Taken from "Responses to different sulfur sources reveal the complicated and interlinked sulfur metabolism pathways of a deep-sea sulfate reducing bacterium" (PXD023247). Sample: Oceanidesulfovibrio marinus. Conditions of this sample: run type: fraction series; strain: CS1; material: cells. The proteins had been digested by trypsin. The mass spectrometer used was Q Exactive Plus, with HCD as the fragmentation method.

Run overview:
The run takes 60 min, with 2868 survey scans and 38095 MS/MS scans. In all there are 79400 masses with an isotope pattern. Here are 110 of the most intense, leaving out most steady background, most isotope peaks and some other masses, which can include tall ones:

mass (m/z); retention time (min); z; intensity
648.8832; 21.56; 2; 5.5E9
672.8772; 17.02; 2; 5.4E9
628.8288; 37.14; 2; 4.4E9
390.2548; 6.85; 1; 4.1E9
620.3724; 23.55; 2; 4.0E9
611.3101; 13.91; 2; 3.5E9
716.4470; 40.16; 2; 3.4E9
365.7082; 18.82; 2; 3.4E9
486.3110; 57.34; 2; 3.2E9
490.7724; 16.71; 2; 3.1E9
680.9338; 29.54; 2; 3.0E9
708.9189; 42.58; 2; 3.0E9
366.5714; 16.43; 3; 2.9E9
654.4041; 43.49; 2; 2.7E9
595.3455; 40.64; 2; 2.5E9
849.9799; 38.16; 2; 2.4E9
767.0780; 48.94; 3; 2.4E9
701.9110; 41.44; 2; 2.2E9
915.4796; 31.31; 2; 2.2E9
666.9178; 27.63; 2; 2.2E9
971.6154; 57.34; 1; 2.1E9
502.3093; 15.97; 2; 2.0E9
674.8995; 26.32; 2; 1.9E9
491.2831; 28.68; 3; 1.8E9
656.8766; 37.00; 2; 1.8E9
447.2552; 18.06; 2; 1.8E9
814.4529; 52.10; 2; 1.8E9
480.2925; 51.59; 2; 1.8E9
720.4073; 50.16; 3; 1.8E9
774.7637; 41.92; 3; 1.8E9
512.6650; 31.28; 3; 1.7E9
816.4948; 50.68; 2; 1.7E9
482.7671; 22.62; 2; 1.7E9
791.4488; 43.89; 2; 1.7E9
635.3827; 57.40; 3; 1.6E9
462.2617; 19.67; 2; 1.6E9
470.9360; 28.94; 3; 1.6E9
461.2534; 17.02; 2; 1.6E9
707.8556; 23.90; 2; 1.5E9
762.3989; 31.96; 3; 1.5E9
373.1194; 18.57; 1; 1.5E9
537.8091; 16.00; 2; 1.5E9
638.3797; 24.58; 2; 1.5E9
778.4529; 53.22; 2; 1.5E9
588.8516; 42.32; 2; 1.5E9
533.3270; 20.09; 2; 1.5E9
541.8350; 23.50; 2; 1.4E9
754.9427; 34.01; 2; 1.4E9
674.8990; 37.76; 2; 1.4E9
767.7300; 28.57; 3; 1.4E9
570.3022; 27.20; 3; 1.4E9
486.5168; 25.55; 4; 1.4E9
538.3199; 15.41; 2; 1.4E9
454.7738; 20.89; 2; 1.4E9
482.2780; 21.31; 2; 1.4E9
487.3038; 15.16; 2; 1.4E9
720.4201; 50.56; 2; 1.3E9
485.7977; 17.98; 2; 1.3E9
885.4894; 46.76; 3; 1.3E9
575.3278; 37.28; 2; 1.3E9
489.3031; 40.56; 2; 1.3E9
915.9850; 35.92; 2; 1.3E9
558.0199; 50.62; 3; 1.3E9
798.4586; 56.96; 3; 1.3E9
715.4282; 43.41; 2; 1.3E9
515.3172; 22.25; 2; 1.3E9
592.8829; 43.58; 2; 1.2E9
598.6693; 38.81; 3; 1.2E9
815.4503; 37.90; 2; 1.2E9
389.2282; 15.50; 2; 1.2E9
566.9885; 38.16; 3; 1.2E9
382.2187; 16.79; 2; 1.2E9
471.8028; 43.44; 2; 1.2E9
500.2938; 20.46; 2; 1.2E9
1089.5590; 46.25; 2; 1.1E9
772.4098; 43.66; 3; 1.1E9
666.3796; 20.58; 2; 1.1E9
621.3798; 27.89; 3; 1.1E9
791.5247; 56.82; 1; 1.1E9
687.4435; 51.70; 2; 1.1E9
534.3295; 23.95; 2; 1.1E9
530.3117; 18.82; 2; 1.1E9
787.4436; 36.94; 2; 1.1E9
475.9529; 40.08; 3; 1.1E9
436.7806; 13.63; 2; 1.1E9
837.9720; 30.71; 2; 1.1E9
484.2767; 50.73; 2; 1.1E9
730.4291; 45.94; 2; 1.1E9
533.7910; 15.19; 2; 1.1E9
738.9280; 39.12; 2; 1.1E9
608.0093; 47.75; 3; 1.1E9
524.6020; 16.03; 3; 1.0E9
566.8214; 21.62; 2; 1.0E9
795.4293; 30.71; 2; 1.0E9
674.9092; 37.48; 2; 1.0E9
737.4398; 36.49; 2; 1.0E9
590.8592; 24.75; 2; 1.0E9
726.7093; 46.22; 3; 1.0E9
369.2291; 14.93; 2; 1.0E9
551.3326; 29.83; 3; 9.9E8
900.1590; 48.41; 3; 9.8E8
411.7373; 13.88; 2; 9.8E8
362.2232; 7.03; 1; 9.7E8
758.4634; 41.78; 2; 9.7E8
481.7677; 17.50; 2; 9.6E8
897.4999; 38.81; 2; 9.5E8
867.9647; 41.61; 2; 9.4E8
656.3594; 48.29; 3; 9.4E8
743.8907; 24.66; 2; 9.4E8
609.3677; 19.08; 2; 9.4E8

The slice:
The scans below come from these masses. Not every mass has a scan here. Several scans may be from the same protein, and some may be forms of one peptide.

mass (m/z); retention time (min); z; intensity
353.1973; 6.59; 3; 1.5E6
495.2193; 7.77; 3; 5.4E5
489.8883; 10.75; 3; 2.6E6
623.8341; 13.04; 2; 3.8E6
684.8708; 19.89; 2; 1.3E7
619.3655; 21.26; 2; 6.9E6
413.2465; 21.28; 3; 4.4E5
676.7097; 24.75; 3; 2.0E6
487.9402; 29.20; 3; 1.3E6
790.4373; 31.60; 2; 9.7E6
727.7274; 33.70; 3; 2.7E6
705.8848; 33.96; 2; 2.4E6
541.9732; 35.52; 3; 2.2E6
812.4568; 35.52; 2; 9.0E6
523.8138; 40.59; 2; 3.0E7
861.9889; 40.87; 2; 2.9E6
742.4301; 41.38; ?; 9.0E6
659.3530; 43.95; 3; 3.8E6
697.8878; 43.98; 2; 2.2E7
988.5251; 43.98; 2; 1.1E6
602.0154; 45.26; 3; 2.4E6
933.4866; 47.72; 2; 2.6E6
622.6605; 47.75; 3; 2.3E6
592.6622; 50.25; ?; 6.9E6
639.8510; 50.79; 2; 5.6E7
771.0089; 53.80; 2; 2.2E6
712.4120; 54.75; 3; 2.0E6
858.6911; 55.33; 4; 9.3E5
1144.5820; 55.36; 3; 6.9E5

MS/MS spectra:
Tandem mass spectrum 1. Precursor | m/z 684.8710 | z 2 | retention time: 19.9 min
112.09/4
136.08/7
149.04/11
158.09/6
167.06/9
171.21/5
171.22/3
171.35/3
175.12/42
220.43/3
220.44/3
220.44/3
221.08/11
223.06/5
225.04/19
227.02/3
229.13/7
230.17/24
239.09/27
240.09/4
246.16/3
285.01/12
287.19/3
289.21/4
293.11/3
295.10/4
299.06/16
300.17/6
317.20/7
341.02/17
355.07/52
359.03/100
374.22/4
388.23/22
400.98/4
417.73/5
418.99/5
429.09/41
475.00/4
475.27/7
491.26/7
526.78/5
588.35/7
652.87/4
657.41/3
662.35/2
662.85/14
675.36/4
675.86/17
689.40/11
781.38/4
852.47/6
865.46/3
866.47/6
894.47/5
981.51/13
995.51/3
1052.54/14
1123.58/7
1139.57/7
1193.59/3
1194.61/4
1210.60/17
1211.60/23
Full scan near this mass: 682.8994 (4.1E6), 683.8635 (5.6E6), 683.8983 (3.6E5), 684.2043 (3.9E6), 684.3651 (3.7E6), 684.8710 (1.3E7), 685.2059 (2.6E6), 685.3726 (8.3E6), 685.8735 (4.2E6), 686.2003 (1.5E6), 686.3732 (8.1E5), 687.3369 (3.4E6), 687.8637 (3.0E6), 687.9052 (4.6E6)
Marked peaks: 175.12 = y1 +R; 246.16 = y2 +A; 388.23 = y4 +AA; 781.38 = y7 +TYE; 894.47 = y8 +L; 995.51 = y9 +T; 526.78 = y10(2+) +G; 317.20 = b1 +(+229.16)-S; 374.22 = b2 +G; 475.27 = b3 +T; 588.35 = b4 +L; 689.40 = b5 +T; 852.47 = b6 +Y; 981.51 = b7 +E; 1052.54 = b8 +A; 1123.58 = b9 +A; 1194.61 = b10 +A; 158.09 = y1-NH3; 229.13 = y2-NH3; 300.17 = y3-NH3; 289.21 = a1; 675.86 = parent-H2O(2+); 112.09 = R-NH3 immonium; 136.08 = Y immonium; 230.17 = intact tag
Candidates, best first:
#1 (+229.16)-SGTLTYEAAAR, 0.99
Source protein: Succinate--CoA ligase subunit alpha (sucD, A0ABX6NCH4)

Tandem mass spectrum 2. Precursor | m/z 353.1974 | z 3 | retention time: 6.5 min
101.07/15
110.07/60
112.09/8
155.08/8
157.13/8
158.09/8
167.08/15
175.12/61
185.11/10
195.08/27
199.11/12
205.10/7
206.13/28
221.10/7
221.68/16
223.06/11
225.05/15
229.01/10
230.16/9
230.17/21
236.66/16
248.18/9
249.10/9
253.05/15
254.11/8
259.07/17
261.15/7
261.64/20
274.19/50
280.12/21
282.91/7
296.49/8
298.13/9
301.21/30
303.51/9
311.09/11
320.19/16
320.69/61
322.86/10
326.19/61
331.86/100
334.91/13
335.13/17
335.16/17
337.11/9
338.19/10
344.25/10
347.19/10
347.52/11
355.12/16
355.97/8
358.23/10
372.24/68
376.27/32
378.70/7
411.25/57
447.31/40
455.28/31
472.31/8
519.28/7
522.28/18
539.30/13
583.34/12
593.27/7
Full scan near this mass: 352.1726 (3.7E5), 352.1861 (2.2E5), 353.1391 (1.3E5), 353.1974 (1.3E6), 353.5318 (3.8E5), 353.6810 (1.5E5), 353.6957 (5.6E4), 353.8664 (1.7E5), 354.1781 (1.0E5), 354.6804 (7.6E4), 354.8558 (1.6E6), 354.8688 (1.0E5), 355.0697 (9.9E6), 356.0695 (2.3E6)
Marked peaks: 175.12 = y1 +R; 274.19 = y2 +V; 411.25 = y3 +H; 206.13 = y3(2+); 539.30 = y4 +Q; 301.21 = b1 +(+229.16)-A; 372.24 = b2 +A; 519.28 = b3 +M(+15.99); 158.09 = y1-NH3; 522.28 = y4-NH3; 261.64 = y4-NH3(2+); 335.16 = y5-NH3(2+); 455.28 = b3-CH4SO; 583.34 = b4-CH4SO; 344.25 = a2; 331.86 = parent-CH4SO(3+); 347.19 = parent-H2O(3+); 347.52 = parent-NH3(3+); 101.07 = Q immonium; 110.07 = H immonium; 112.09 = R-NH3 immonium; 230.17 = intact tag
Candidates, best first:
#1 (+229.16)-AAM(+15.99)QHVR, 0.99
Source protein: Succinate--CoA ligase subunit alpha (sucD, A0ABX6NCH4)

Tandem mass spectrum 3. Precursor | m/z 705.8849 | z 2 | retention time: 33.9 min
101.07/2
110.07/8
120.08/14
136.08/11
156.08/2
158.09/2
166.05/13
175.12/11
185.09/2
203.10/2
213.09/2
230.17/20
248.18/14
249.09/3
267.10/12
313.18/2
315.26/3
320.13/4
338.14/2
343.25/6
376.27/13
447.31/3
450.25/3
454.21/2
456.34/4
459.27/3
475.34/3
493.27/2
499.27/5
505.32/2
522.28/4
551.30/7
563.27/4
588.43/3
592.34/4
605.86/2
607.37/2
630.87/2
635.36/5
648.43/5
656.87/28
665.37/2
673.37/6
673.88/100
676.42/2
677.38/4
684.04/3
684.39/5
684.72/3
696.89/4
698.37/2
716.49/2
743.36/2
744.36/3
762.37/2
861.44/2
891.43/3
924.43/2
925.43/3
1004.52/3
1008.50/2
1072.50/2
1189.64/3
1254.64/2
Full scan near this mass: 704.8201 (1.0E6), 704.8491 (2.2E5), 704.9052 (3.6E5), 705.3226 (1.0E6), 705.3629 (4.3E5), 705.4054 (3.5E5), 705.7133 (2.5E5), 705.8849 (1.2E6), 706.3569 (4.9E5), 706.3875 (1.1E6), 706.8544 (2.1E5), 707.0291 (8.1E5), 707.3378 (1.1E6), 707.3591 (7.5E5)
Marked peaks: 175.12 = y1 +R; 459.27 = y4 +NGI; 343.25 = b1 +(+229.16)-L; 456.34 = b2 +L; 676.42 = b4 +GY; 158.09 = y1-NH3; 891.43 = y8-CH4SO; 1004.52 = y9-CH4SO; 315.26 = a1; 648.43 = a4; 673.88 = parent-CH4SO(2+); 136.08 = Y immonium; 230.17 = intact tag
Candidates, best first:
#1 (+229.16)-LLGYM(+15.99)ENGIR, 0.90
Source protein: DctP family TRAP transporter solute-binding subunit (E8L03_07295, A0ABX6NGM1)

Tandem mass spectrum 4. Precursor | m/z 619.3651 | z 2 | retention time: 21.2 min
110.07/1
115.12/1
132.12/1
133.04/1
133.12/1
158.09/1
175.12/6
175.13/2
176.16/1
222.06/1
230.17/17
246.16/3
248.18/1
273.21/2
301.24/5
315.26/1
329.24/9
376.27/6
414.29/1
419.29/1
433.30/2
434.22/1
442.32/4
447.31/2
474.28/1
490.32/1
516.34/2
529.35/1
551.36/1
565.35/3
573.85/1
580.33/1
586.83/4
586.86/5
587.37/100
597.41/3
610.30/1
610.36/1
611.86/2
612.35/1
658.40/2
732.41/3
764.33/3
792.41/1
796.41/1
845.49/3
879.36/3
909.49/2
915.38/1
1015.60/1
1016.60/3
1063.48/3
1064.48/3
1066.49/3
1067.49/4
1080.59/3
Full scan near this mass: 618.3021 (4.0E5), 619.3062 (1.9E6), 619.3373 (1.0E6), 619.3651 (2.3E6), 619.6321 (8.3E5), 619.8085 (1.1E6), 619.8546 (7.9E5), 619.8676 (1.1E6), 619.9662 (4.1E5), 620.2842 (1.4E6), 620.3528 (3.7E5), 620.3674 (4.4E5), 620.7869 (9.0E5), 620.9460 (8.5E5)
Marked peaks: 376.27 = y1 +K(+229.16); 580.33 = y3 +GM(+15.99); 796.41 = y5 +SE; 909.49 = y6 +I; 329.24 = b1 +(+229.16)-V; 442.32 = b2 +I; 529.35 = b3 +S; 658.40 = b4 +E; 516.34 = y3-CH4SO; 732.41 = y5-CH4SO; 845.49 = y6-CH4SO; 301.24 = a1; 587.37 = parent-CH4SO(2+); 610.36 = parent-H2O(2+); 230.17 = intact tag
Candidates, best first:
#1 (+229.16)-VISEGM(+15.99)K(+229.16), 0.90
Source protein: TlpA family protein disulfide reductase (DQK91_14320, A0A6P1ZEX2)

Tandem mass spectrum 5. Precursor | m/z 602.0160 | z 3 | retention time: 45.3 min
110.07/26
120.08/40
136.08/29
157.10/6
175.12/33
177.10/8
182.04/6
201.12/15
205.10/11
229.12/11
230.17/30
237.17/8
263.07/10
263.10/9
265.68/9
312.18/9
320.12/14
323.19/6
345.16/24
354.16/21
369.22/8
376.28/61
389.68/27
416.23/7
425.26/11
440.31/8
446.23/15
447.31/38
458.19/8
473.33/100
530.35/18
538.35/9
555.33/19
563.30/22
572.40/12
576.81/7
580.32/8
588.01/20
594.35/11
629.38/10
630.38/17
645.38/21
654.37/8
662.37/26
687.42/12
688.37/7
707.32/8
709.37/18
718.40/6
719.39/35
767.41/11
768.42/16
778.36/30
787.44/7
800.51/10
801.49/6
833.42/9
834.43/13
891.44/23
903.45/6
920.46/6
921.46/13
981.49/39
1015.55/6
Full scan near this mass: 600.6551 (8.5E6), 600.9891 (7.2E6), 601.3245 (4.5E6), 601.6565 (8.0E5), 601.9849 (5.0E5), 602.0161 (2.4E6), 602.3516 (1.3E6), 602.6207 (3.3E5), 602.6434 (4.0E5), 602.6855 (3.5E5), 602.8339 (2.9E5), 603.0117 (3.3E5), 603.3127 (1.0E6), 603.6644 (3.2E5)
Marked peaks: 376.28 = y1 +K(+229.16); 473.33 = y2 +P; 237.17 = y2(2+); 572.40 = y3 +V; 687.42 = y4 +D; 800.51 = y5 +L; 707.32 = b5; 778.36 = b6 +A; 891.44 = b7 +L; 230.17 = intact tag
Candidates, best first:
#1 (+229.16)-GDGTM(+15.99)ALILDVPK(+229.16), 0.99
Source protein: Chemotaxis protein CheA (DQK91_07225, A0A6P1ZIY3)
Apparently also in the isolation window: (+229.16)-GEFVGFDIDM(+15.99)AK(+229.16) (3+, m/z 601.65): 416.23 = b2; 447.31 = y2; 563.30 = b3; 594.35 = y3; 662.37 = b4; 709.37 = y4; 719.39 = b5; 981.49 = b7

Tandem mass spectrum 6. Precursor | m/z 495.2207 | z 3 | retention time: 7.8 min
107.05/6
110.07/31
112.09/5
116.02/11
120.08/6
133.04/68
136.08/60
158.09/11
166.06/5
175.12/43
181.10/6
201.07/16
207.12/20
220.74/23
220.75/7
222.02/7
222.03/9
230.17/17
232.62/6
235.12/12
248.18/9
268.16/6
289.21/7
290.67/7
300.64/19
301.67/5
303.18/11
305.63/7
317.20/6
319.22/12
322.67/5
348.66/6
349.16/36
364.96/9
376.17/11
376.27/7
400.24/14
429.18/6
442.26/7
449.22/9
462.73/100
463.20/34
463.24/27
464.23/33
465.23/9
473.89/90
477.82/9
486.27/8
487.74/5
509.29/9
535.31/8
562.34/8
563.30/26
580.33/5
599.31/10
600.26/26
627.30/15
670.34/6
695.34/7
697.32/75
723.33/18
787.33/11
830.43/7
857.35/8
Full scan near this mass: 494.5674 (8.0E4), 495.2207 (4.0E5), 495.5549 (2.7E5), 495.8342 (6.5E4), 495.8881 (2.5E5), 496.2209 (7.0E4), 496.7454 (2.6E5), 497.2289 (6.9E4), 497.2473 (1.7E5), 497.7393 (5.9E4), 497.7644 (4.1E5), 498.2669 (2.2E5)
Marked peaks: 175.12 = y1 +R; 303.18 = y2 +Q; 463.20 = y3 +C(+57.02); 600.26 = y4 +H; 300.64 = y4(2+); 697.32 = y5 +P; 349.16 = y5(2+); 857.35 = y6 +C(+57.02); 429.18 = y6(2+); 317.20 = b1 +(+229.16)-S; 464.23 = b2 +M(+15.99); 627.30 = b3 +Y; 787.33 = b4 +C(+57.02); 158.09 = y1-NH3; 400.24 = b2-CH4SO; 563.30 = b3-CH4SO; 723.33 = b4-CH4SO; 289.21 = a1; 599.31 = a3; 473.89 = parent-CH4SO(3+); 110.07 = H immonium; 112.09 = R-NH3 immonium; 133.04 = C(cam) immonium; 136.08 = Y immonium; 230.17 = intact tag
Candidates, best first:
#1 (+229.16)-SM(+15.99)YC(+57.02)PHC(+57.02)QR, 0.99
Source protein: TlpA family protein disulfide reductase (DQK91_14320, A0A6P1ZEX2)

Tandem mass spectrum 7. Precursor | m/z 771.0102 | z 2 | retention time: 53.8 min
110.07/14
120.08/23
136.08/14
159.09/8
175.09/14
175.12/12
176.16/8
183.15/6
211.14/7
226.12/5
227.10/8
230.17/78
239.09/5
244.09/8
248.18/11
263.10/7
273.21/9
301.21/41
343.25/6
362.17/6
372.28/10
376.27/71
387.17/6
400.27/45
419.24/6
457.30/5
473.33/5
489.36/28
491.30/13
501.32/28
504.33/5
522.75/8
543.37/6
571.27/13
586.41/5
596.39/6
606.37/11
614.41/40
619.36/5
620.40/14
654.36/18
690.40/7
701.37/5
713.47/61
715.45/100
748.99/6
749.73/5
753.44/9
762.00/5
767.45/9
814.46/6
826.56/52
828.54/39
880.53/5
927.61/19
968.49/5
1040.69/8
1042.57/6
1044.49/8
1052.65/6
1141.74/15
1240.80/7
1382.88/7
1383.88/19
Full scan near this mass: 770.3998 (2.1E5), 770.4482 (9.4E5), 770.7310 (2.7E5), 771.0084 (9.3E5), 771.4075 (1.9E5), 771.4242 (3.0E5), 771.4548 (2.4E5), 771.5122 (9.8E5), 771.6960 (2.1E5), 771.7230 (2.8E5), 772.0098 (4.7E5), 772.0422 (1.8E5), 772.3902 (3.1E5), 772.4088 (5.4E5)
Marked peaks: nothing assigned
Candidates, best first: no confident match

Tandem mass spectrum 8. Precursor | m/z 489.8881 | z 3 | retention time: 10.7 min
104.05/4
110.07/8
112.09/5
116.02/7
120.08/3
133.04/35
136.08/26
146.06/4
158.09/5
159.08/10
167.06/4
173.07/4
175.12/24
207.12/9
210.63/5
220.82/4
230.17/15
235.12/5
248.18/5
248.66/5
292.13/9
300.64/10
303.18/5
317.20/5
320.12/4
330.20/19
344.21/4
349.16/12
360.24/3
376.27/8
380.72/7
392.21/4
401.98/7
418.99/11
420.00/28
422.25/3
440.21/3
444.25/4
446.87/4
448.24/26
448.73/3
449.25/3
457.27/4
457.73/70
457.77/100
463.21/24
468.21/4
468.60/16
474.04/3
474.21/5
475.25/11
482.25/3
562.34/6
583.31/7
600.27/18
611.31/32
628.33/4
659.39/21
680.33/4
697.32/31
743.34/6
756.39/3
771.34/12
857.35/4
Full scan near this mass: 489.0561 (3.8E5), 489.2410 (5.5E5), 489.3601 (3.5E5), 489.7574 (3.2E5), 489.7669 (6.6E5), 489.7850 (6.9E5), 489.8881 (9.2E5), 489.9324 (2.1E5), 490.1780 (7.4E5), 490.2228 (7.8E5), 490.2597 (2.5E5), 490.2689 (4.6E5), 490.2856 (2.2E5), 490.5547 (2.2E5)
Against scan 6, the neutral mass is about 16.00 Da lighter. The peaks in common include scan 6's y1, y2, y3, y4, y4(2+), y5, y5(2+) and y6. Moved by the same mass: scan 6's b2 to 448.24, b3 to 611.31, b4 to 771.34.
Marked peaks: 175.12 = y1 +R; 303.18 = y2 +Q; 463.21 = y3 +C(+57.02); 600.27 = y4 +H; 300.64 = y4(2+); 697.32 = y5 +P; 349.16 = y5(2+); 857.35 = y6 +C(+57.02); 317.20 = b1 +(+229.16)-S; 448.24 = b2 +M; 611.31 = b3 +Y; 771.34 = b4 +C(+57.02); 158.09 = y1-NH3; 583.31 = a3; 743.34 = a4; 104.05 = M immonium; 110.07 = H immonium; 112.09 = R-NH3 immonium; 133.04 = C(cam) immonium; 136.08 = Y immonium; 230.17 = intact tag
Candidates, best first:
#1 (+229.16)-SMYC(+57.02)PHC(+57.02)QR, 0.99
Source protein: TlpA family protein disulfide reductase (DQK91_14320, A0A6P1ZEX2)

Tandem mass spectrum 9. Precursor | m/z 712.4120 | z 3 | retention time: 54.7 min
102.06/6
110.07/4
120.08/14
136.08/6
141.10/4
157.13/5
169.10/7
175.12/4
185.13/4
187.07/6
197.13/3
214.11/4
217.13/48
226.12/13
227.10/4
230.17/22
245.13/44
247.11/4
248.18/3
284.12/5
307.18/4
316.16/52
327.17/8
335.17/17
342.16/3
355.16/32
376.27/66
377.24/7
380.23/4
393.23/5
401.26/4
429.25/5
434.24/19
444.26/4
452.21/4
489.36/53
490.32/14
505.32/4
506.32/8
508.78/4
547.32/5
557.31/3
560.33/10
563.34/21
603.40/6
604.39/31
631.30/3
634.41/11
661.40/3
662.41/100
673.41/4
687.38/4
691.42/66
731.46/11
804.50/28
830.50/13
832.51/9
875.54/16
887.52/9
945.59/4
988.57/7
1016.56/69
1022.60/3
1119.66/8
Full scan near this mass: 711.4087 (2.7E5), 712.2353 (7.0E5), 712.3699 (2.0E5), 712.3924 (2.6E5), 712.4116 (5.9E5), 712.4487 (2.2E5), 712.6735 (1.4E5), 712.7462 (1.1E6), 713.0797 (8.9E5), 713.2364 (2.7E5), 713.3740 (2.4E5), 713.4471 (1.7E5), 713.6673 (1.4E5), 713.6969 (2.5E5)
Marked peaks: 376.27 = y1 +K(+229.16); 489.36 = y2 +I; 604.39 = y3 +D; 691.42 = y4 +S; 804.50 = y5 +L; 875.54 = y6 +A; 1022.60 = y7 +F; 1119.66 = y8 +P; 560.33 = y8(2+); 393.23 = b1 +(+229.16)-Y; 506.32 = b2 +L; 563.34 = b3 +G; 662.41 = b4 +V; 830.50 = b6 +PA; 887.52 = b7 +G; 1016.56 = b8 +E; 673.41 = y4-H2O; 634.41 = a4; 988.57 = a8; 141.10 = int. PA-CO; 157.13 = int. AL-CO; 169.10 = int. PA; 185.13 = int. AL; 187.07 = int. GE; 197.13 = int. VP; 217.13 = int. PF-CO; 226.12 = int. PAG; 227.10 = int. EP; 245.13 = int. PF; 284.12 = int. GEP; 316.16 = int. PFA; 355.16 = int. PAGE; 429.25 = int. PFAL; 452.21 = int. PAGEP; 102.06 = E immonium; 120.08 = F immonium; 136.08 = Y immonium; 230.17 = intact tag
Candidates, best first:
#1 (+229.16)-YLGVPAGEPFALSDIK(+229.16), 0.99
Source protein: TlpA family protein disulfide reductase (DQK91_14320, A0A6P1ZEX2)

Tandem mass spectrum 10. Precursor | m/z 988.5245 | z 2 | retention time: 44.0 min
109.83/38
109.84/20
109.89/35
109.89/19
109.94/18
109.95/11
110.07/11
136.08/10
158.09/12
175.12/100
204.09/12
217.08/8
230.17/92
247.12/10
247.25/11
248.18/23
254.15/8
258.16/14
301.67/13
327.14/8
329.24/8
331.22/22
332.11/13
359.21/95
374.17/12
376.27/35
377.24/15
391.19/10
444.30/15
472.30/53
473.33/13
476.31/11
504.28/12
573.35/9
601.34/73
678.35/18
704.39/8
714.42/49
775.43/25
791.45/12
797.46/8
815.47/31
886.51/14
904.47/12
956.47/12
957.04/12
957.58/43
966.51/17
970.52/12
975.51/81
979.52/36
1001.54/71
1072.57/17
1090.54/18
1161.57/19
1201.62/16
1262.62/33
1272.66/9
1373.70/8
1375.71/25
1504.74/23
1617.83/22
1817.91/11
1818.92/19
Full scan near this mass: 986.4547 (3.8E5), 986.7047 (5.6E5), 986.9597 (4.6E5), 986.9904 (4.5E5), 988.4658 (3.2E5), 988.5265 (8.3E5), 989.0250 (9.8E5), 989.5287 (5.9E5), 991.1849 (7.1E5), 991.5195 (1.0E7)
Marked peaks: 175.12 = y1 +R; 391.19 = y3 +SE; 504.28 = y4 +L; 704.39 = y6 +TV; 775.43 = y7 +A; 904.47 = y8 +E; 975.51 = y9 +A; 1090.54 = y10 +D; 1161.57 = y11 +A; 1262.62 = y12 +T; 1375.71 = y13 +L; 1504.74 = y14 +E; 1617.83 = y15 +I; 359.21 = b1 +(+229.16)-E; 472.30 = b2 +I; 601.34 = b3 +E; 714.42 = b4 +L; 815.47 = b5 +T; 886.51 = b6 +A; 1001.54 = b7 +D; 1072.57 = b8 +A; 1201.62 = b9 +E; 1272.66 = b10 +A; 1373.70 = b11 +T; 158.09 = y1-NH3; 374.17 = y3-NH3; 797.46 = b5-H2O; 331.22 = a1; 444.30 = a2; 573.35 = a3; 979.52 = parent-H2O(2+); 217.08 = int. SE; 230.17 = intact tag
Candidates, best first:
#1 (+229.16)-EIELTADAEATVLSER, 0.99
Source protein: Hydantoinase B/oxoprolinase family protein (E8L03_14580, A0ABX6NHM8)

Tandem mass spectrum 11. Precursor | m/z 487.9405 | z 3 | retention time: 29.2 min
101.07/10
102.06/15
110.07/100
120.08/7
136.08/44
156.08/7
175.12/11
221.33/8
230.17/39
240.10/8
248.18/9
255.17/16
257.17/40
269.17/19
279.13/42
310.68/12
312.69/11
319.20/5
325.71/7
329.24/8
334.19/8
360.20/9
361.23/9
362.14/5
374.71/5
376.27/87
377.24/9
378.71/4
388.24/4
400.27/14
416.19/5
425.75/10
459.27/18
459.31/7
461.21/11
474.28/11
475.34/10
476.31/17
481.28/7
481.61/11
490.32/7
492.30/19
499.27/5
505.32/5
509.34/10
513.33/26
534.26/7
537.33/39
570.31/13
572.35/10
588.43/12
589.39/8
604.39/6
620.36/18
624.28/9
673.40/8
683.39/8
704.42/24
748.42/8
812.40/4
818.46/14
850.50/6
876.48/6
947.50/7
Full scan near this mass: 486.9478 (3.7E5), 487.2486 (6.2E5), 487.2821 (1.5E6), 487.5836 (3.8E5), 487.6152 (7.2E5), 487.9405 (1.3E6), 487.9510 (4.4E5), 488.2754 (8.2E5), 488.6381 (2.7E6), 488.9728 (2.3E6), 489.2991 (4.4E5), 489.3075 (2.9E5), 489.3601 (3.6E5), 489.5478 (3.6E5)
Marked peaks: 279.13 = y2 +PY; 416.19 = y3 +H; 812.40 = y7; 400.27 = b2 +(+229.16)-LG; 537.33 = b3 +H; 269.17 = b3(2+); 325.71 = b4(2+) +I; 361.23 = b5(2+) +A; 850.50 = b6 +E; 425.75 = b6(2+); 474.28 = b7(2+) +P; 509.34 = a3; 334.19 = int. PVH; 102.06 = E immonium; 110.07 = H immonium; 136.08 = Y immonium; 230.17 = intact tag
Candidates, best first:
#1 (+229.16)-LGHIAEPVHPY, 0.99
Source protein: DctP family TRAP transporter solute-binding subunit (E8L03_07295, A0ABX6NGM1)

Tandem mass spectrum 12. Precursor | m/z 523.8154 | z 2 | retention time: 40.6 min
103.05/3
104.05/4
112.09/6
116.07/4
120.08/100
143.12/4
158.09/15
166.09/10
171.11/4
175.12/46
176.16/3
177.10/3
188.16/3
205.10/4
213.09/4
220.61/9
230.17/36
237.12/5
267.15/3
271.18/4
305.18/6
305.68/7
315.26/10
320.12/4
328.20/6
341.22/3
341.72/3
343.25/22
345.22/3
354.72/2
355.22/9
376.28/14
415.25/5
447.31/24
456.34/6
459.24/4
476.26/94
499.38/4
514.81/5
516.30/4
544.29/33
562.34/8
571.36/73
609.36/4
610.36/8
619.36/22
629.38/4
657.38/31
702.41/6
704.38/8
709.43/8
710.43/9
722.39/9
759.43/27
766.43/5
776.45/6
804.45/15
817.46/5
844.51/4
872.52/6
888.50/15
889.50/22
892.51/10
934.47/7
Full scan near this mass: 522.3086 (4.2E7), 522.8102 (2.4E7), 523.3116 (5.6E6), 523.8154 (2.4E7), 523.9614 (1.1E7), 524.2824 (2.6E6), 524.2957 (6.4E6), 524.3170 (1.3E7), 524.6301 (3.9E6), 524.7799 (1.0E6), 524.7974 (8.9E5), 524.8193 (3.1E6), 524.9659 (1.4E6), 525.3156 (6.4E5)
Marked peaks: 175.12 = y1 +R; 345.22 = y3 +GL; 476.26 = y4 +M; 704.38 = y6 +ID; 343.25 = b1 +(+229.16)-L; 456.34 = b2 +I; 571.36 = b3 +D; 702.41 = b4 +M; 759.43 = b5 +G; 872.52 = b6 +L; 158.09 = y1-NH3; 271.18 = y2-NH3; 328.20 = y3-NH3; 459.24 = y4-NH3; 315.26 = a1; 844.51 = a6; 514.81 = parent-H2O(2+); 104.05 = M immonium; 112.09 = R-NH3 immonium; 230.17 = intact tag
Candidates, best first:
#1 (+229.16)-LIDMGLR, 0.99
Source protein: Glycogen debranching enzyme GlgX (glgX, A0A6P1ZEC9)

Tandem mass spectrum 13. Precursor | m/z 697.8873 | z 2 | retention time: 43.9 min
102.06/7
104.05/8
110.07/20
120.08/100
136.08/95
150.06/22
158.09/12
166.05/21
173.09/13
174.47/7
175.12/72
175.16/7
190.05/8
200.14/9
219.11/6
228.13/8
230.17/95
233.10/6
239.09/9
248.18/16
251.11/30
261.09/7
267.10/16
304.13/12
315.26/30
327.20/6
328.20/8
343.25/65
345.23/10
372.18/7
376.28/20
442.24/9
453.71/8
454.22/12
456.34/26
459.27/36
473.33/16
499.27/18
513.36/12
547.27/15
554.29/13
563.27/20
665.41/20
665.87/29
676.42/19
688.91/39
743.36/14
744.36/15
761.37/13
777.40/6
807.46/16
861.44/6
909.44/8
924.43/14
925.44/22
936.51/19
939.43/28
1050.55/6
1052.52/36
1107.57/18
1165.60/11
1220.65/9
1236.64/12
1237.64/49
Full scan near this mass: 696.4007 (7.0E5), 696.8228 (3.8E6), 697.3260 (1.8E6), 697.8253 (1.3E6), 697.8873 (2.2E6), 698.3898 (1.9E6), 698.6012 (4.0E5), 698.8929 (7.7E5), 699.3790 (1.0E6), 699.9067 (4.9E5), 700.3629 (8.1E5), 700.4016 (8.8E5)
Against scan 3, this peptide measures about 16.00 Da lighter. Shared peaks include scan 3's b1, b2, b4, y1 and y4.
Marked peaks: 175.12 = y1 +R; 345.23 = y3 +GI; 459.27 = y4 +N; 939.43 = y8; 1052.52 = y9 +L; 343.25 = b1 +(+229.16)-L; 456.34 = b2 +L; 513.36 = b3 +G; 676.42 = b4 +Y; 807.46 = b5 +M; 936.51 = b6 +E; 1050.55 = b7 +N; 1107.57 = b8 +G; 1220.65 = b9 +I; 158.09 = y1-NH3; 328.20 = y3-NH3; 442.24 = y4-NH3; 315.26 = a1; 102.06 = E immonium; 104.05 = M immonium; 136.08 = Y immonium; 230.17 = intact tag
Candidates, best first:
#1 (+229.16)-LLGYMENGIR, 0.99
Source protein: DctP family TRAP transporter solute-binding subunit (E8L03_07295, A0ABX6NGM1)

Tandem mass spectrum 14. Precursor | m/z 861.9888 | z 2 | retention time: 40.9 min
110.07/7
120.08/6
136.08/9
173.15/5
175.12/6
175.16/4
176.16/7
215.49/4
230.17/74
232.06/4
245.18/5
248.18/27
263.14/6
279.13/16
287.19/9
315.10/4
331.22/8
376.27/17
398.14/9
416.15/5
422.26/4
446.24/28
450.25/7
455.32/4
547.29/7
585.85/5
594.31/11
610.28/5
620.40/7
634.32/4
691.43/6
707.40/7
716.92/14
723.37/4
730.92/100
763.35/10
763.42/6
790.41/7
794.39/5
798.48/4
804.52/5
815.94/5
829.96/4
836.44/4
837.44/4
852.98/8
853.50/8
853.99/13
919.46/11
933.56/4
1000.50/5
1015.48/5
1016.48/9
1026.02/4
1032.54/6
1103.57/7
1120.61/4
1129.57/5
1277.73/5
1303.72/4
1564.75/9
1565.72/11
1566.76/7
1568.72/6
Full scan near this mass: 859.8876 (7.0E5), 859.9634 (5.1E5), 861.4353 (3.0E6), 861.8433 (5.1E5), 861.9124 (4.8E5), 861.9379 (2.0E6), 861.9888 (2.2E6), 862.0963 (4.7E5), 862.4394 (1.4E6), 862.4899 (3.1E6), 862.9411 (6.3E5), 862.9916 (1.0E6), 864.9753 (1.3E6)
Marked peaks: 263.14 = y2 +PF; 620.40 = y3 +K(+229.16); 691.43 = y4 +A; 804.52 = y5 +I; 933.56 = y6 +E; 1277.73 = y10; 331.22 = b1 +(+229.16)-T; 446.24 = b2 +D; 547.29 = b3 +T; 634.32 = b4 +S; 790.41 = b6 +GV; 919.46 = b7 +E; 1032.54 = b8 +I; 1103.57 = b9 +A; 730.92 = b10(2+) +K(+229.16); 852.98 = parent-H2O(2+); 120.08 = F immonium; 230.17 = intact tag
Candidates, best first:
#1 (+229.16)-TDTSGVEIAK(+229.16)PF, 0.99
Source protein: Chemotaxis protein CheX (DQK91_15550, A0A6P1ZDF9)

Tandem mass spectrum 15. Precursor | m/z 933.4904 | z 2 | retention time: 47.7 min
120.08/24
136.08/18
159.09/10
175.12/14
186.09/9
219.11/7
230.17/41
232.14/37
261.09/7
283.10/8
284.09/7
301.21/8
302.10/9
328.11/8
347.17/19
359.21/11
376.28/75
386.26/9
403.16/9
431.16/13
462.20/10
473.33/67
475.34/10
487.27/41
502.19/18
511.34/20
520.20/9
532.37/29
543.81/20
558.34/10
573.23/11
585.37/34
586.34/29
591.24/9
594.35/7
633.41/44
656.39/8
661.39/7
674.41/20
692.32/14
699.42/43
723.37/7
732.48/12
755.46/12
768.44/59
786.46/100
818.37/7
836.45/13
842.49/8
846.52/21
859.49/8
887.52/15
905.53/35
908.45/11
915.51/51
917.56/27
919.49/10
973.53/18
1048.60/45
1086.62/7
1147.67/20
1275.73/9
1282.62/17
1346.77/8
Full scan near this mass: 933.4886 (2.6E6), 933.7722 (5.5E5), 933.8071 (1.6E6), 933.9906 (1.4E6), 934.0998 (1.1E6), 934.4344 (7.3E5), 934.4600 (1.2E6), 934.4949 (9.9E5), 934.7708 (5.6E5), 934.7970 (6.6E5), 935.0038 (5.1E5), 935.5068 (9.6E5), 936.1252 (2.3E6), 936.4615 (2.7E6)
Marked peaks: 376.28 = y1 +K(+229.16); 475.34 = y2 +V; 532.37 = y3 +G; 633.41 = y4 +T; 732.48 = y5 +V; 846.52 = y6 +N; 917.56 = y7 +A; 1048.60 = y8 +M; 1147.67 = y9 +V; 1275.73 = y10 +Q; 1346.77 = y11 +A; 302.10 = b3 +EGD; 520.20 = b5 +FA; 591.24 = b6 +A; 818.37 = b8 +QV; 284.09 = b3-H2O; 431.16 = b4-H2O; 502.19 = b5-H2O; 573.23 = b6-H2O; 120.08 = F immonium; 230.17 = intact tag
Candidates, best first:
#1 EGDFAAQVMANVTGVK(+229.16), 0.99
Source protein: Hydantoinase B/oxoprolinase family protein (E8L03_14580, A0ABX6NHM8)

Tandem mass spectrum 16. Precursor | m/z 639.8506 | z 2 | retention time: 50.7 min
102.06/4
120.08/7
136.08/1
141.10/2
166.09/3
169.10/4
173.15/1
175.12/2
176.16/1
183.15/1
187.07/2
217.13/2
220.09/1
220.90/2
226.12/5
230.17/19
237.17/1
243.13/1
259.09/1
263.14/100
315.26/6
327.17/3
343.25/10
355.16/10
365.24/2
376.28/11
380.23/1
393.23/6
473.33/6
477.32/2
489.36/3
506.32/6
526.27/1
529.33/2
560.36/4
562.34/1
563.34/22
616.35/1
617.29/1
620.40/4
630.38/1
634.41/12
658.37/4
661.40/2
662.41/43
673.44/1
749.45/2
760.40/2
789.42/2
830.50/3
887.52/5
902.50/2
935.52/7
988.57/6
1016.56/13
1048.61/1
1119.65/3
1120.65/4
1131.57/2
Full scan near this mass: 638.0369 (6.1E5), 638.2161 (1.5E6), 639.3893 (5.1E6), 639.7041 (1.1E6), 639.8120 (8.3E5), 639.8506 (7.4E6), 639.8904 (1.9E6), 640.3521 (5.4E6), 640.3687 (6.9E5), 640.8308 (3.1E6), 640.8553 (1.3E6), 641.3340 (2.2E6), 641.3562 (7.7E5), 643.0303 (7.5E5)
Against scan 9, this peptide measures about 856.53 Da lighter. The peaks in common include that scan's b1, b2, b3, b4, b6, b7 and b8. Moved by the same mass: that scan's y8 to 263.14 (y2 here).
Marked peaks: 166.09 = y1 +F; 263.14 = y2 +P; 617.29 = y6; 393.23 = b1 +(+229.16)-Y; 506.32 = b2 +L; 563.34 = b3 +G; 662.41 = b4 +V; 830.50 = b6 +PA; 887.52 = b7 +G; 1016.56 = b8 +E; 365.24 = a1; 634.41 = a4; 988.57 = a8; 141.10 = int. PA-CO; 169.10 = int. PA; 187.07 = int. GE; 226.12 = int. PAG; 355.16 = int. PAGE; 102.06 = E immonium; 120.08 = F immonium; 136.08 = Y immonium; 230.17 = intact tag
Candidates, best first:
#1 (+229.16)-YLGVPAGEPF, 0.99
Source protein: TlpA family protein disulfide reductase (DQK91_14320, A0A6P1ZEX2)

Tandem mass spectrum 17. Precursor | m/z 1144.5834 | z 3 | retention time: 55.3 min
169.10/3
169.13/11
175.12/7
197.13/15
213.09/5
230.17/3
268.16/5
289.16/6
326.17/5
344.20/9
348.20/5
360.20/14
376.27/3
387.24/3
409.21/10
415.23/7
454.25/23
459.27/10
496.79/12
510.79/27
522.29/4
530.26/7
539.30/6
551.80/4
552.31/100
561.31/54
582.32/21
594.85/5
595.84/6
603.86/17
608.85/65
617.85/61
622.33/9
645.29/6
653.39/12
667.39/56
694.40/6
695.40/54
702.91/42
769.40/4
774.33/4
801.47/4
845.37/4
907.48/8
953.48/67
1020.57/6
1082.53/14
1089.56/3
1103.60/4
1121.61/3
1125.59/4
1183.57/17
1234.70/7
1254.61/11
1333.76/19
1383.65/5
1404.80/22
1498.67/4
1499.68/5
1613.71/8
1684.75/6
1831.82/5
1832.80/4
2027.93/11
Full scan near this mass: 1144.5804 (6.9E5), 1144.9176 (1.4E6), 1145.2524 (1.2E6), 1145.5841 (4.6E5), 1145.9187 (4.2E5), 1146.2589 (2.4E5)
Marked peaks: 175.12 = y1 +R; 289.16 = y2 +N; 360.20 = y3 +A; 459.27 = y4 +V; 622.33 = y5 +Y; 769.40 = y6 +F; 953.48 = y8 +PS; 1082.53 = y9 +E; 1183.57 = y10 +T; 1254.61 = y11 +A; 1383.65 = y12 +E; 1498.67 = y13 +D; 1613.71 = y14 +D; 1684.75 = y15 +A; 1831.82 = y16 +F; 2027.93 = y18 +PV; 582.32 = b4; 695.40 = b5 +L; 348.20 = b5(2+); 907.48 = b7 +PD; 454.25 = b7(2+); 1020.57 = b8 +I; 510.79 = b8(2+); 1121.61 = b9 +T; 561.31 = b9(2+); 1234.70 = b10 +L; 617.85 = b10(2+); 1333.76 = b11 +V; 667.39 = b11(2+); 1404.80 = b12 +A; 702.91 = b12(2+); 1089.56 = b19(2+); 1103.60 = b9-H2O; 552.31 = b9-H2O(2+); 608.85 = b10-H2O(2+); 169.10 = int. AP; 169.13 = int. PV-CO; 197.13 = int. PV; 213.09 = int. PD; 268.16 = int. VAP; 326.17 = int. LPD; 344.20 = int. PVF; 415.23 = int. APVF; 530.26 = int. PVFAD; 645.29 = int. PVFADD; 230.17 = intact tag; 1499.68 = y13 iso1
Candidates, best first:
#1 (+229.16)-GGTHLPDITLVAPVFADDEATEPSFYVANR, 0.99
Source protein: Hydantoinase B/oxoprolinase family protein (E8L03_14580, A0ABX6NHM8)

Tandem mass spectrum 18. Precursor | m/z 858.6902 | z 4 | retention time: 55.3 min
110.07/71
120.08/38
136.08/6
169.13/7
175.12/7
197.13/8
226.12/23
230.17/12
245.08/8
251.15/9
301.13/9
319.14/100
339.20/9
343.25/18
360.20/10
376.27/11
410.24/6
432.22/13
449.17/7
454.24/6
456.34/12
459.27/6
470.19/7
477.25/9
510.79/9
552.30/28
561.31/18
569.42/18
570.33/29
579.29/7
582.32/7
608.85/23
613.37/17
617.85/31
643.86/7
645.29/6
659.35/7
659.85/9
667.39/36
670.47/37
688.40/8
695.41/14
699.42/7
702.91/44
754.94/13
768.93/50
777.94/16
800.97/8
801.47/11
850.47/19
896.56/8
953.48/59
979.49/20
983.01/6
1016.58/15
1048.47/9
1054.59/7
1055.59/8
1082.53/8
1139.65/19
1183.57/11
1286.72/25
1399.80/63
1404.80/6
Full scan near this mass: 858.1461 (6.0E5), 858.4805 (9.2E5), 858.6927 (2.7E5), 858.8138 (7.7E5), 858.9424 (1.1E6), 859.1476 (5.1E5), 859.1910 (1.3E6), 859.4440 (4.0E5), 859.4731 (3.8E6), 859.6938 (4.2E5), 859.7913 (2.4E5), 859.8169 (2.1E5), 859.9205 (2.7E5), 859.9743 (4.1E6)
Same neutral mass as scan 17, in a different charge state and at about the same time. The peaks in common include scan 17's b12, b12(2+), y1, y3, y4, y8, y9 and y10.
Marked peaks: 175.12 = y1 +R; 360.20 = y3 +AN; 459.27 = y4 +V; 953.48 = y8; 477.25 = y8(2+); 1082.53 = y9 +E; 1183.57 = y10 +T; 582.32 = b4; 454.24 = b7(2+) +LPD; 510.79 = b8(2+) +I; 561.31 = b9(2+) +T; 617.85 = b10(2+) +L; 667.39 = b11(2+) +V; 1404.80 = b12 +A; 702.91 = b12(2+); 800.97 = b14(2+) +PV; 339.20 = b5-H2O(2+); 552.30 = b9-H2O(2+); 608.85 = b10-H2O(2+); 169.13 = int. PV-CO; 197.13 = int. PV; 245.08 = int. DE; 251.15 = int. HL; 449.17 = int. FADD; 645.29 = int. PVFADD; 110.07 = H immonium; 120.08 = F immonium; 136.08 = Y immonium; 230.17 = intact tag; 801.47 = b14(2+) iso1
Candidates, best first:
#1 (+229.16)-GGTHLPDITLVAPVFADDEATEPSFYVANR, 0.99
Source protein: Hydantoinase B/oxoprolinase family protein (E8L03_14580, A0ABX6NHM8)

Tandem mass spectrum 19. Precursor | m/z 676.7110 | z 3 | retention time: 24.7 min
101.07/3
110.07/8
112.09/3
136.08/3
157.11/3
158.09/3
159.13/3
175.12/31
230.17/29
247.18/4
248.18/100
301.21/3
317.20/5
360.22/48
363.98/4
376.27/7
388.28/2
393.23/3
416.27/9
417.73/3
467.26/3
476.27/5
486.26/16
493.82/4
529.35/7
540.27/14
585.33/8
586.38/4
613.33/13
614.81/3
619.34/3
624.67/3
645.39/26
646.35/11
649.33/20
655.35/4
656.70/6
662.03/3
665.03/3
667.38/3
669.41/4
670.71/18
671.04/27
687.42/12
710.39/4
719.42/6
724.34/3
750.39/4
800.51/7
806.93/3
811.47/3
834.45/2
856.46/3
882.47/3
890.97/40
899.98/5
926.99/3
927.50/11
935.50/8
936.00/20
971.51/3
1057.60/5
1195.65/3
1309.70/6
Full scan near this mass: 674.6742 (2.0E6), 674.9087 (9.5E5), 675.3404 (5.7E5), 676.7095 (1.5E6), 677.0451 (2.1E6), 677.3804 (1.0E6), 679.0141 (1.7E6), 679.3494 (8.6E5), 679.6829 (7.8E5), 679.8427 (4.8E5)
Marked peaks: nothing assigned
Candidates, best first: unknown

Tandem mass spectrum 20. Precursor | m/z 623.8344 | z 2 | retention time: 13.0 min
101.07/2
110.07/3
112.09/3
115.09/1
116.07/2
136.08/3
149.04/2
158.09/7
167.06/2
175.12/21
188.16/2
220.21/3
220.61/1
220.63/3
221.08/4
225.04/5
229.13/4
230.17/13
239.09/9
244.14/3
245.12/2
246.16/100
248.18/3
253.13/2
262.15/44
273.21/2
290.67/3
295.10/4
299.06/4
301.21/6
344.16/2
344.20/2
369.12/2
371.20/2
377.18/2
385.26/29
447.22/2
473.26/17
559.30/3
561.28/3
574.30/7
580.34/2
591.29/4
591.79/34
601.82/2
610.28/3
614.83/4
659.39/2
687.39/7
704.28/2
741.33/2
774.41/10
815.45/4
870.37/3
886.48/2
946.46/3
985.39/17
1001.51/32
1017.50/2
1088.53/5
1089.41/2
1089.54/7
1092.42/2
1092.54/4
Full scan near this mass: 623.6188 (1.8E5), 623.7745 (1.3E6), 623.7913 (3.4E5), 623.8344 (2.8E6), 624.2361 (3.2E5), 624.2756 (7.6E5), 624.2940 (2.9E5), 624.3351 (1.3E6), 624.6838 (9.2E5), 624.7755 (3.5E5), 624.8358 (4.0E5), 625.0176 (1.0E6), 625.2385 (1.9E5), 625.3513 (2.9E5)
Marked peaks: 175.12 = y1 +R; 246.16 = y2 +A; 774.41 = y7; 946.46 = y9 +GD; 301.21 = b1 +(+229.16)-A; 473.26 = b3 +GD; 574.30 = b4 +T; 687.39 = b5 +I; 815.45 = b6 +Q; 886.48 = b7 +A; 1001.51 = b8 +D; 158.09 = y1-NH3; 229.13 = y2-NH3; 344.16 = y3-NH3; 273.21 = a1; 659.39 = a5; 614.83 = parent-H2O(2+); 101.07 = Q immonium; 112.09 = R-NH3 immonium; 230.17 = intact tag
Candidates, best first:
#1 (+229.16)-AGDTIQADAR, 0.99
Source protein: Glycogen debranching enzyme GlgX (glgX, A0A6P1ZEC9)
Apparently also in the isolation window: (+229.16)-GC(+57.02)YMEDSR (2+, m/z 623.77): 262.15 = y2; 377.18 = y3; 447.22 = b2; 610.28 = b3; 741.33 = b4; 870.37 = b5; 985.39 = b6

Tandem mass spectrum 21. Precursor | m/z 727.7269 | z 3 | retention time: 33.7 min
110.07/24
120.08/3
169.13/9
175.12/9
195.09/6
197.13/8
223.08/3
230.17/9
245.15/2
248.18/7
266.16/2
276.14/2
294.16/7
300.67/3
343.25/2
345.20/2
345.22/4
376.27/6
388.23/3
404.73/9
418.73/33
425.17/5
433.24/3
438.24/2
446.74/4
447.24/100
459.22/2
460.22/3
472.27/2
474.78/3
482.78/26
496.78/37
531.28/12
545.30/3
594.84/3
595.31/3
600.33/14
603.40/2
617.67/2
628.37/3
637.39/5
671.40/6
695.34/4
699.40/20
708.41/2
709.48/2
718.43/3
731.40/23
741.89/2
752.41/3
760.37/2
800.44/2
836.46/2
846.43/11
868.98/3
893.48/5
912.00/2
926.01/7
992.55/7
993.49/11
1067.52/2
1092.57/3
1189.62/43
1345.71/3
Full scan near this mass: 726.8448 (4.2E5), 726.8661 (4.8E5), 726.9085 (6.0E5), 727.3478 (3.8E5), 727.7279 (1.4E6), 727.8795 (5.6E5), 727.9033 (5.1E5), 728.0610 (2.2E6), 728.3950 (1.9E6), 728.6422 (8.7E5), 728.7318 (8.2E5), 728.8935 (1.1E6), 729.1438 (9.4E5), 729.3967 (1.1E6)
Marked peaks: 175.12 = y1 +R; 345.22 = y3 +AV; 545.30 = y5 +AE; 731.40 = y7 +SV; 846.43 = y8 +N(+0.98); 993.49 = y9 +F; 1092.57 = y10 +V; 1189.62 = y11 +P; 1345.71 = y13 +GV; 741.89 = y14(2+) +H; 472.27 = b3 +(+229.16)-GGQ; 600.33 = b4 +Q; 699.40 = b5 +V; 836.46 = b6 +H; 418.73 = b6(2+); 893.48 = b7 +G; 447.24 = b7(2+); 992.55 = b8 +V; 496.78 = b8(2+); 594.84 = b10(2+) +PV; 438.24 = b7-H2O(2+); 671.40 = a5; 169.13 = int. VP-CO; 195.09 = int. HG; 197.13 = int. VP; 294.16 = int. VHG; 459.22 = int. PVFN(+0.98); 110.07 = H immonium; 120.08 = F immonium; 230.17 = intact tag
Candidates, best first:
#1 (+229.16)-GGQQVHGVPVFN(+0.98)SVAEAVR, 0.99
Source protein: Succinate--CoA ligase subunit alpha (sucD, A0ABX6NCH4)

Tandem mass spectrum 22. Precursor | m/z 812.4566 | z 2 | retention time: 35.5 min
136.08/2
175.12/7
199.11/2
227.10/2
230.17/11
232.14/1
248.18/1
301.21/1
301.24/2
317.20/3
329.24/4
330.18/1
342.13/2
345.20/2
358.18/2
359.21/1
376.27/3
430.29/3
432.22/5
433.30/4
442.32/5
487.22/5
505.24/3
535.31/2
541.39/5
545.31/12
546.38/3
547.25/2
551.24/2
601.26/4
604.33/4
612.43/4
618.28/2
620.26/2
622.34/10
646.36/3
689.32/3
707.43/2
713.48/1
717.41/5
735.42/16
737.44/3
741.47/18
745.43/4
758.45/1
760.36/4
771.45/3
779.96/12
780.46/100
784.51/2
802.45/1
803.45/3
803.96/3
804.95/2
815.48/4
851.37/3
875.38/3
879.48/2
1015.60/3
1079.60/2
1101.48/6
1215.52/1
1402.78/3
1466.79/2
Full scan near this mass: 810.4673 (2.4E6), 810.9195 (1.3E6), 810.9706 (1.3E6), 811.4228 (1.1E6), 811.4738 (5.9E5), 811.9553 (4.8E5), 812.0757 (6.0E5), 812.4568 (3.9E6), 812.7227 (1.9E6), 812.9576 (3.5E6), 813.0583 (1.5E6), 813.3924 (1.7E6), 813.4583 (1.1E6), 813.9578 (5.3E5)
Marked peaks: 376.27 = y1 +K(+229.16); 433.30 = y2 +G; 546.38 = y3 +L; 879.48 = y6 +GM(+15.99)E; 1079.60 = y8 +TV; 317.20 = b1 +(+229.16)-S; 430.29 = b2 +L; 545.31 = b3 +D; 646.36 = b4 +T; 745.43 = b5 +V; 802.45 = b6 +G; 815.48 = y6-CH4SO; 1015.60 = y8-CH4SO; 780.46 = parent-CH4SO(2+); 803.45 = parent-H2O(2+); 230.17 = intact tag
Candidates, best first:
#1 (+229.16)-SLDTVGM(+15.99)ELGK(+229.16), 0.90
Source protein: DctP family TRAP transporter solute-binding subunit (E8L03_07295, A0ABX6NGM1)
Apparently also in the isolation window: (+229.16)-AYASLPPYENPEDAAADAADR (3+, m/z 812.72): 175.12 = y1; 432.22 = y4; 535.31 = b3; 547.25 = y5; 618.28 = y6; 622.34 = b4; 689.32 = y7; 735.42 = b5; 760.36 = y8; 875.38 = y9; 1101.48 = y11; 1215.52 = y12

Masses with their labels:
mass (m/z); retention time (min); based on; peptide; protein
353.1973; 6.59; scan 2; (+229.16)-AAM(+15.99)QHVR; sucD
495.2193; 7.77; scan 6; (+229.16)-SM(+15.99)YC(+57.02)PHC(+57.02)QR; TlpA family protein disulfide reductase (A0A6P1ZEX2)
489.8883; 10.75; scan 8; (+229.16)-SMYC(+57.02)PHC(+57.02)QR; TlpA family protein disulfide reductase (A0A6P1ZEX2)
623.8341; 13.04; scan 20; (+229.16)-AGDTIQADAR; glgX
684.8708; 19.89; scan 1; (+229.16)-SGTLTYEAAAR; sucD
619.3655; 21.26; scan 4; (+229.16)-VISEGM(+15.99)K(+229.16); TlpA family protein disulfide reductase (A0A6P1ZEX2)
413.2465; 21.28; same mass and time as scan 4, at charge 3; (+229.16)-VISEGM(+15.99)K(+229.16); TlpA family protein disulfide reductase (A0A6P1ZEX2)
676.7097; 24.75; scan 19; no label; -
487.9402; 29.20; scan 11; (+229.16)-LGHIAEPVHPY; DctP family TRAP transporter solute-binding subunit (A0ABX6NGM1)
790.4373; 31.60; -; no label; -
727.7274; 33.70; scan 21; (+229.16)-GGQQVHGVPVFN(+0.98)SVAEAVR; sucD
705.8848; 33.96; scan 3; (+229.16)-LLGYM(+15.99)ENGIR; DctP family TRAP transporter solute-binding subunit (A0ABX6NGM1)
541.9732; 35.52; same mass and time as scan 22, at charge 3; (+229.16)-SLDTVGM(+15.99)ELGK(+229.16); DctP family TRAP transporter solute-binding subunit (A0ABX6NGM1)
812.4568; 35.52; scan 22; (+229.16)-SLDTVGM(+15.99)ELGK(+229.16); DctP family TRAP transporter solute-binding subunit (A0ABX6NGM1)
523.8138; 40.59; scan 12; (+229.16)-LIDMGLR; glgX
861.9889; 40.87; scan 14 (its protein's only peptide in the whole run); (+229.16)-TDTSGVEIAK(+229.16)PF; Chemotaxis protein CheX (A0A6P1ZDF9) (rests on one peptide)
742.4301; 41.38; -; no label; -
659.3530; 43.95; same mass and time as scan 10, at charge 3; (+229.16)-EIELTADAEATVLSER; Hydantoinase B/oxoprolinase family protein (A0ABX6NHM8)
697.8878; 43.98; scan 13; (+229.16)-LLGYMENGIR; DctP family TRAP transporter solute-binding subunit (A0ABX6NGM1)
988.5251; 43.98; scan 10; (+229.16)-EIELTADAEATVLSER; Hydantoinase B/oxoprolinase family protein (A0ABX6NHM8)
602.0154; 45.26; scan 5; (+229.16)-GDGTM(+15.99)ALILDVPK(+229.16); Chemotaxis protein CheA (A0A6P1ZIY3)
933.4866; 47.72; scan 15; EGDFAAQVMANVTGVK(+229.16); Hydantoinase B/oxoprolinase family protein (A0ABX6NHM8)
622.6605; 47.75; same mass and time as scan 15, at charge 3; EGDFAAQVMANVTGVK(+229.16); Hydantoinase B/oxoprolinase family protein (A0ABX6NHM8)
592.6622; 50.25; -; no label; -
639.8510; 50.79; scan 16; (+229.16)-YLGVPAGEPF; TlpA family protein disulfide reductase (A0A6P1ZEX2)
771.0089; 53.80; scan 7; no label; -
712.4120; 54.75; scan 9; (+229.16)-YLGVPAGEPFALSDIK(+229.16); TlpA family protein disulfide reductase (A0A6P1ZEX2)
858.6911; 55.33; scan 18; (+229.16)-GGTHLPDITLVAPVFADDEATEPSFYVANR; Hydantoinase B/oxoprolinase family protein (A0ABX6NHM8)
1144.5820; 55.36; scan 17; (+229.16)-GGTHLPDITLVAPVFADDEATEPSFYVANR; Hydantoinase B/oxoprolinase family protein (A0ABX6NHM8)

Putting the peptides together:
- Scans 1, 2 and 21: 3 peptides of Succinate--CoA ligase subunit alpha (sucD, A0ABX6NCH4). These scans cover residues 449-455, 473-491 and 584-594 of its 720 residues.
- Scans 3, 11, 13 and 22: 3 peptides of DctP family TRAP transporter solute-binding subunit (E8L03_07295, A0ABX6NGM1). These scans cover residues 29-39, 118-128 and 137-146 of its 324 residues.
- Scans 4, 6, 8, 9 and 16: 4 peptides of TlpA family protein disulfide reductase (DQK91_14320, A0A6P1ZEX2). These scans cover residues 39-45, 61-76 and 86-94 of its 200 residues.
- Scans 10, 15, 17 and 18: 3 peptides of Hydantoinase B/oxoprolinase family protein (E8L03_14580, A0ABX6NHM8). These scans cover residues 93-122, 179-194 and 450-465 of its 526 residues.
- Scans 12 and 20: 2 peptides of Glycogen debranching enzyme GlgX (glgX, A0A6P1ZEC9). These scans cover residues 214-220 and 682-691 of its 700 residues.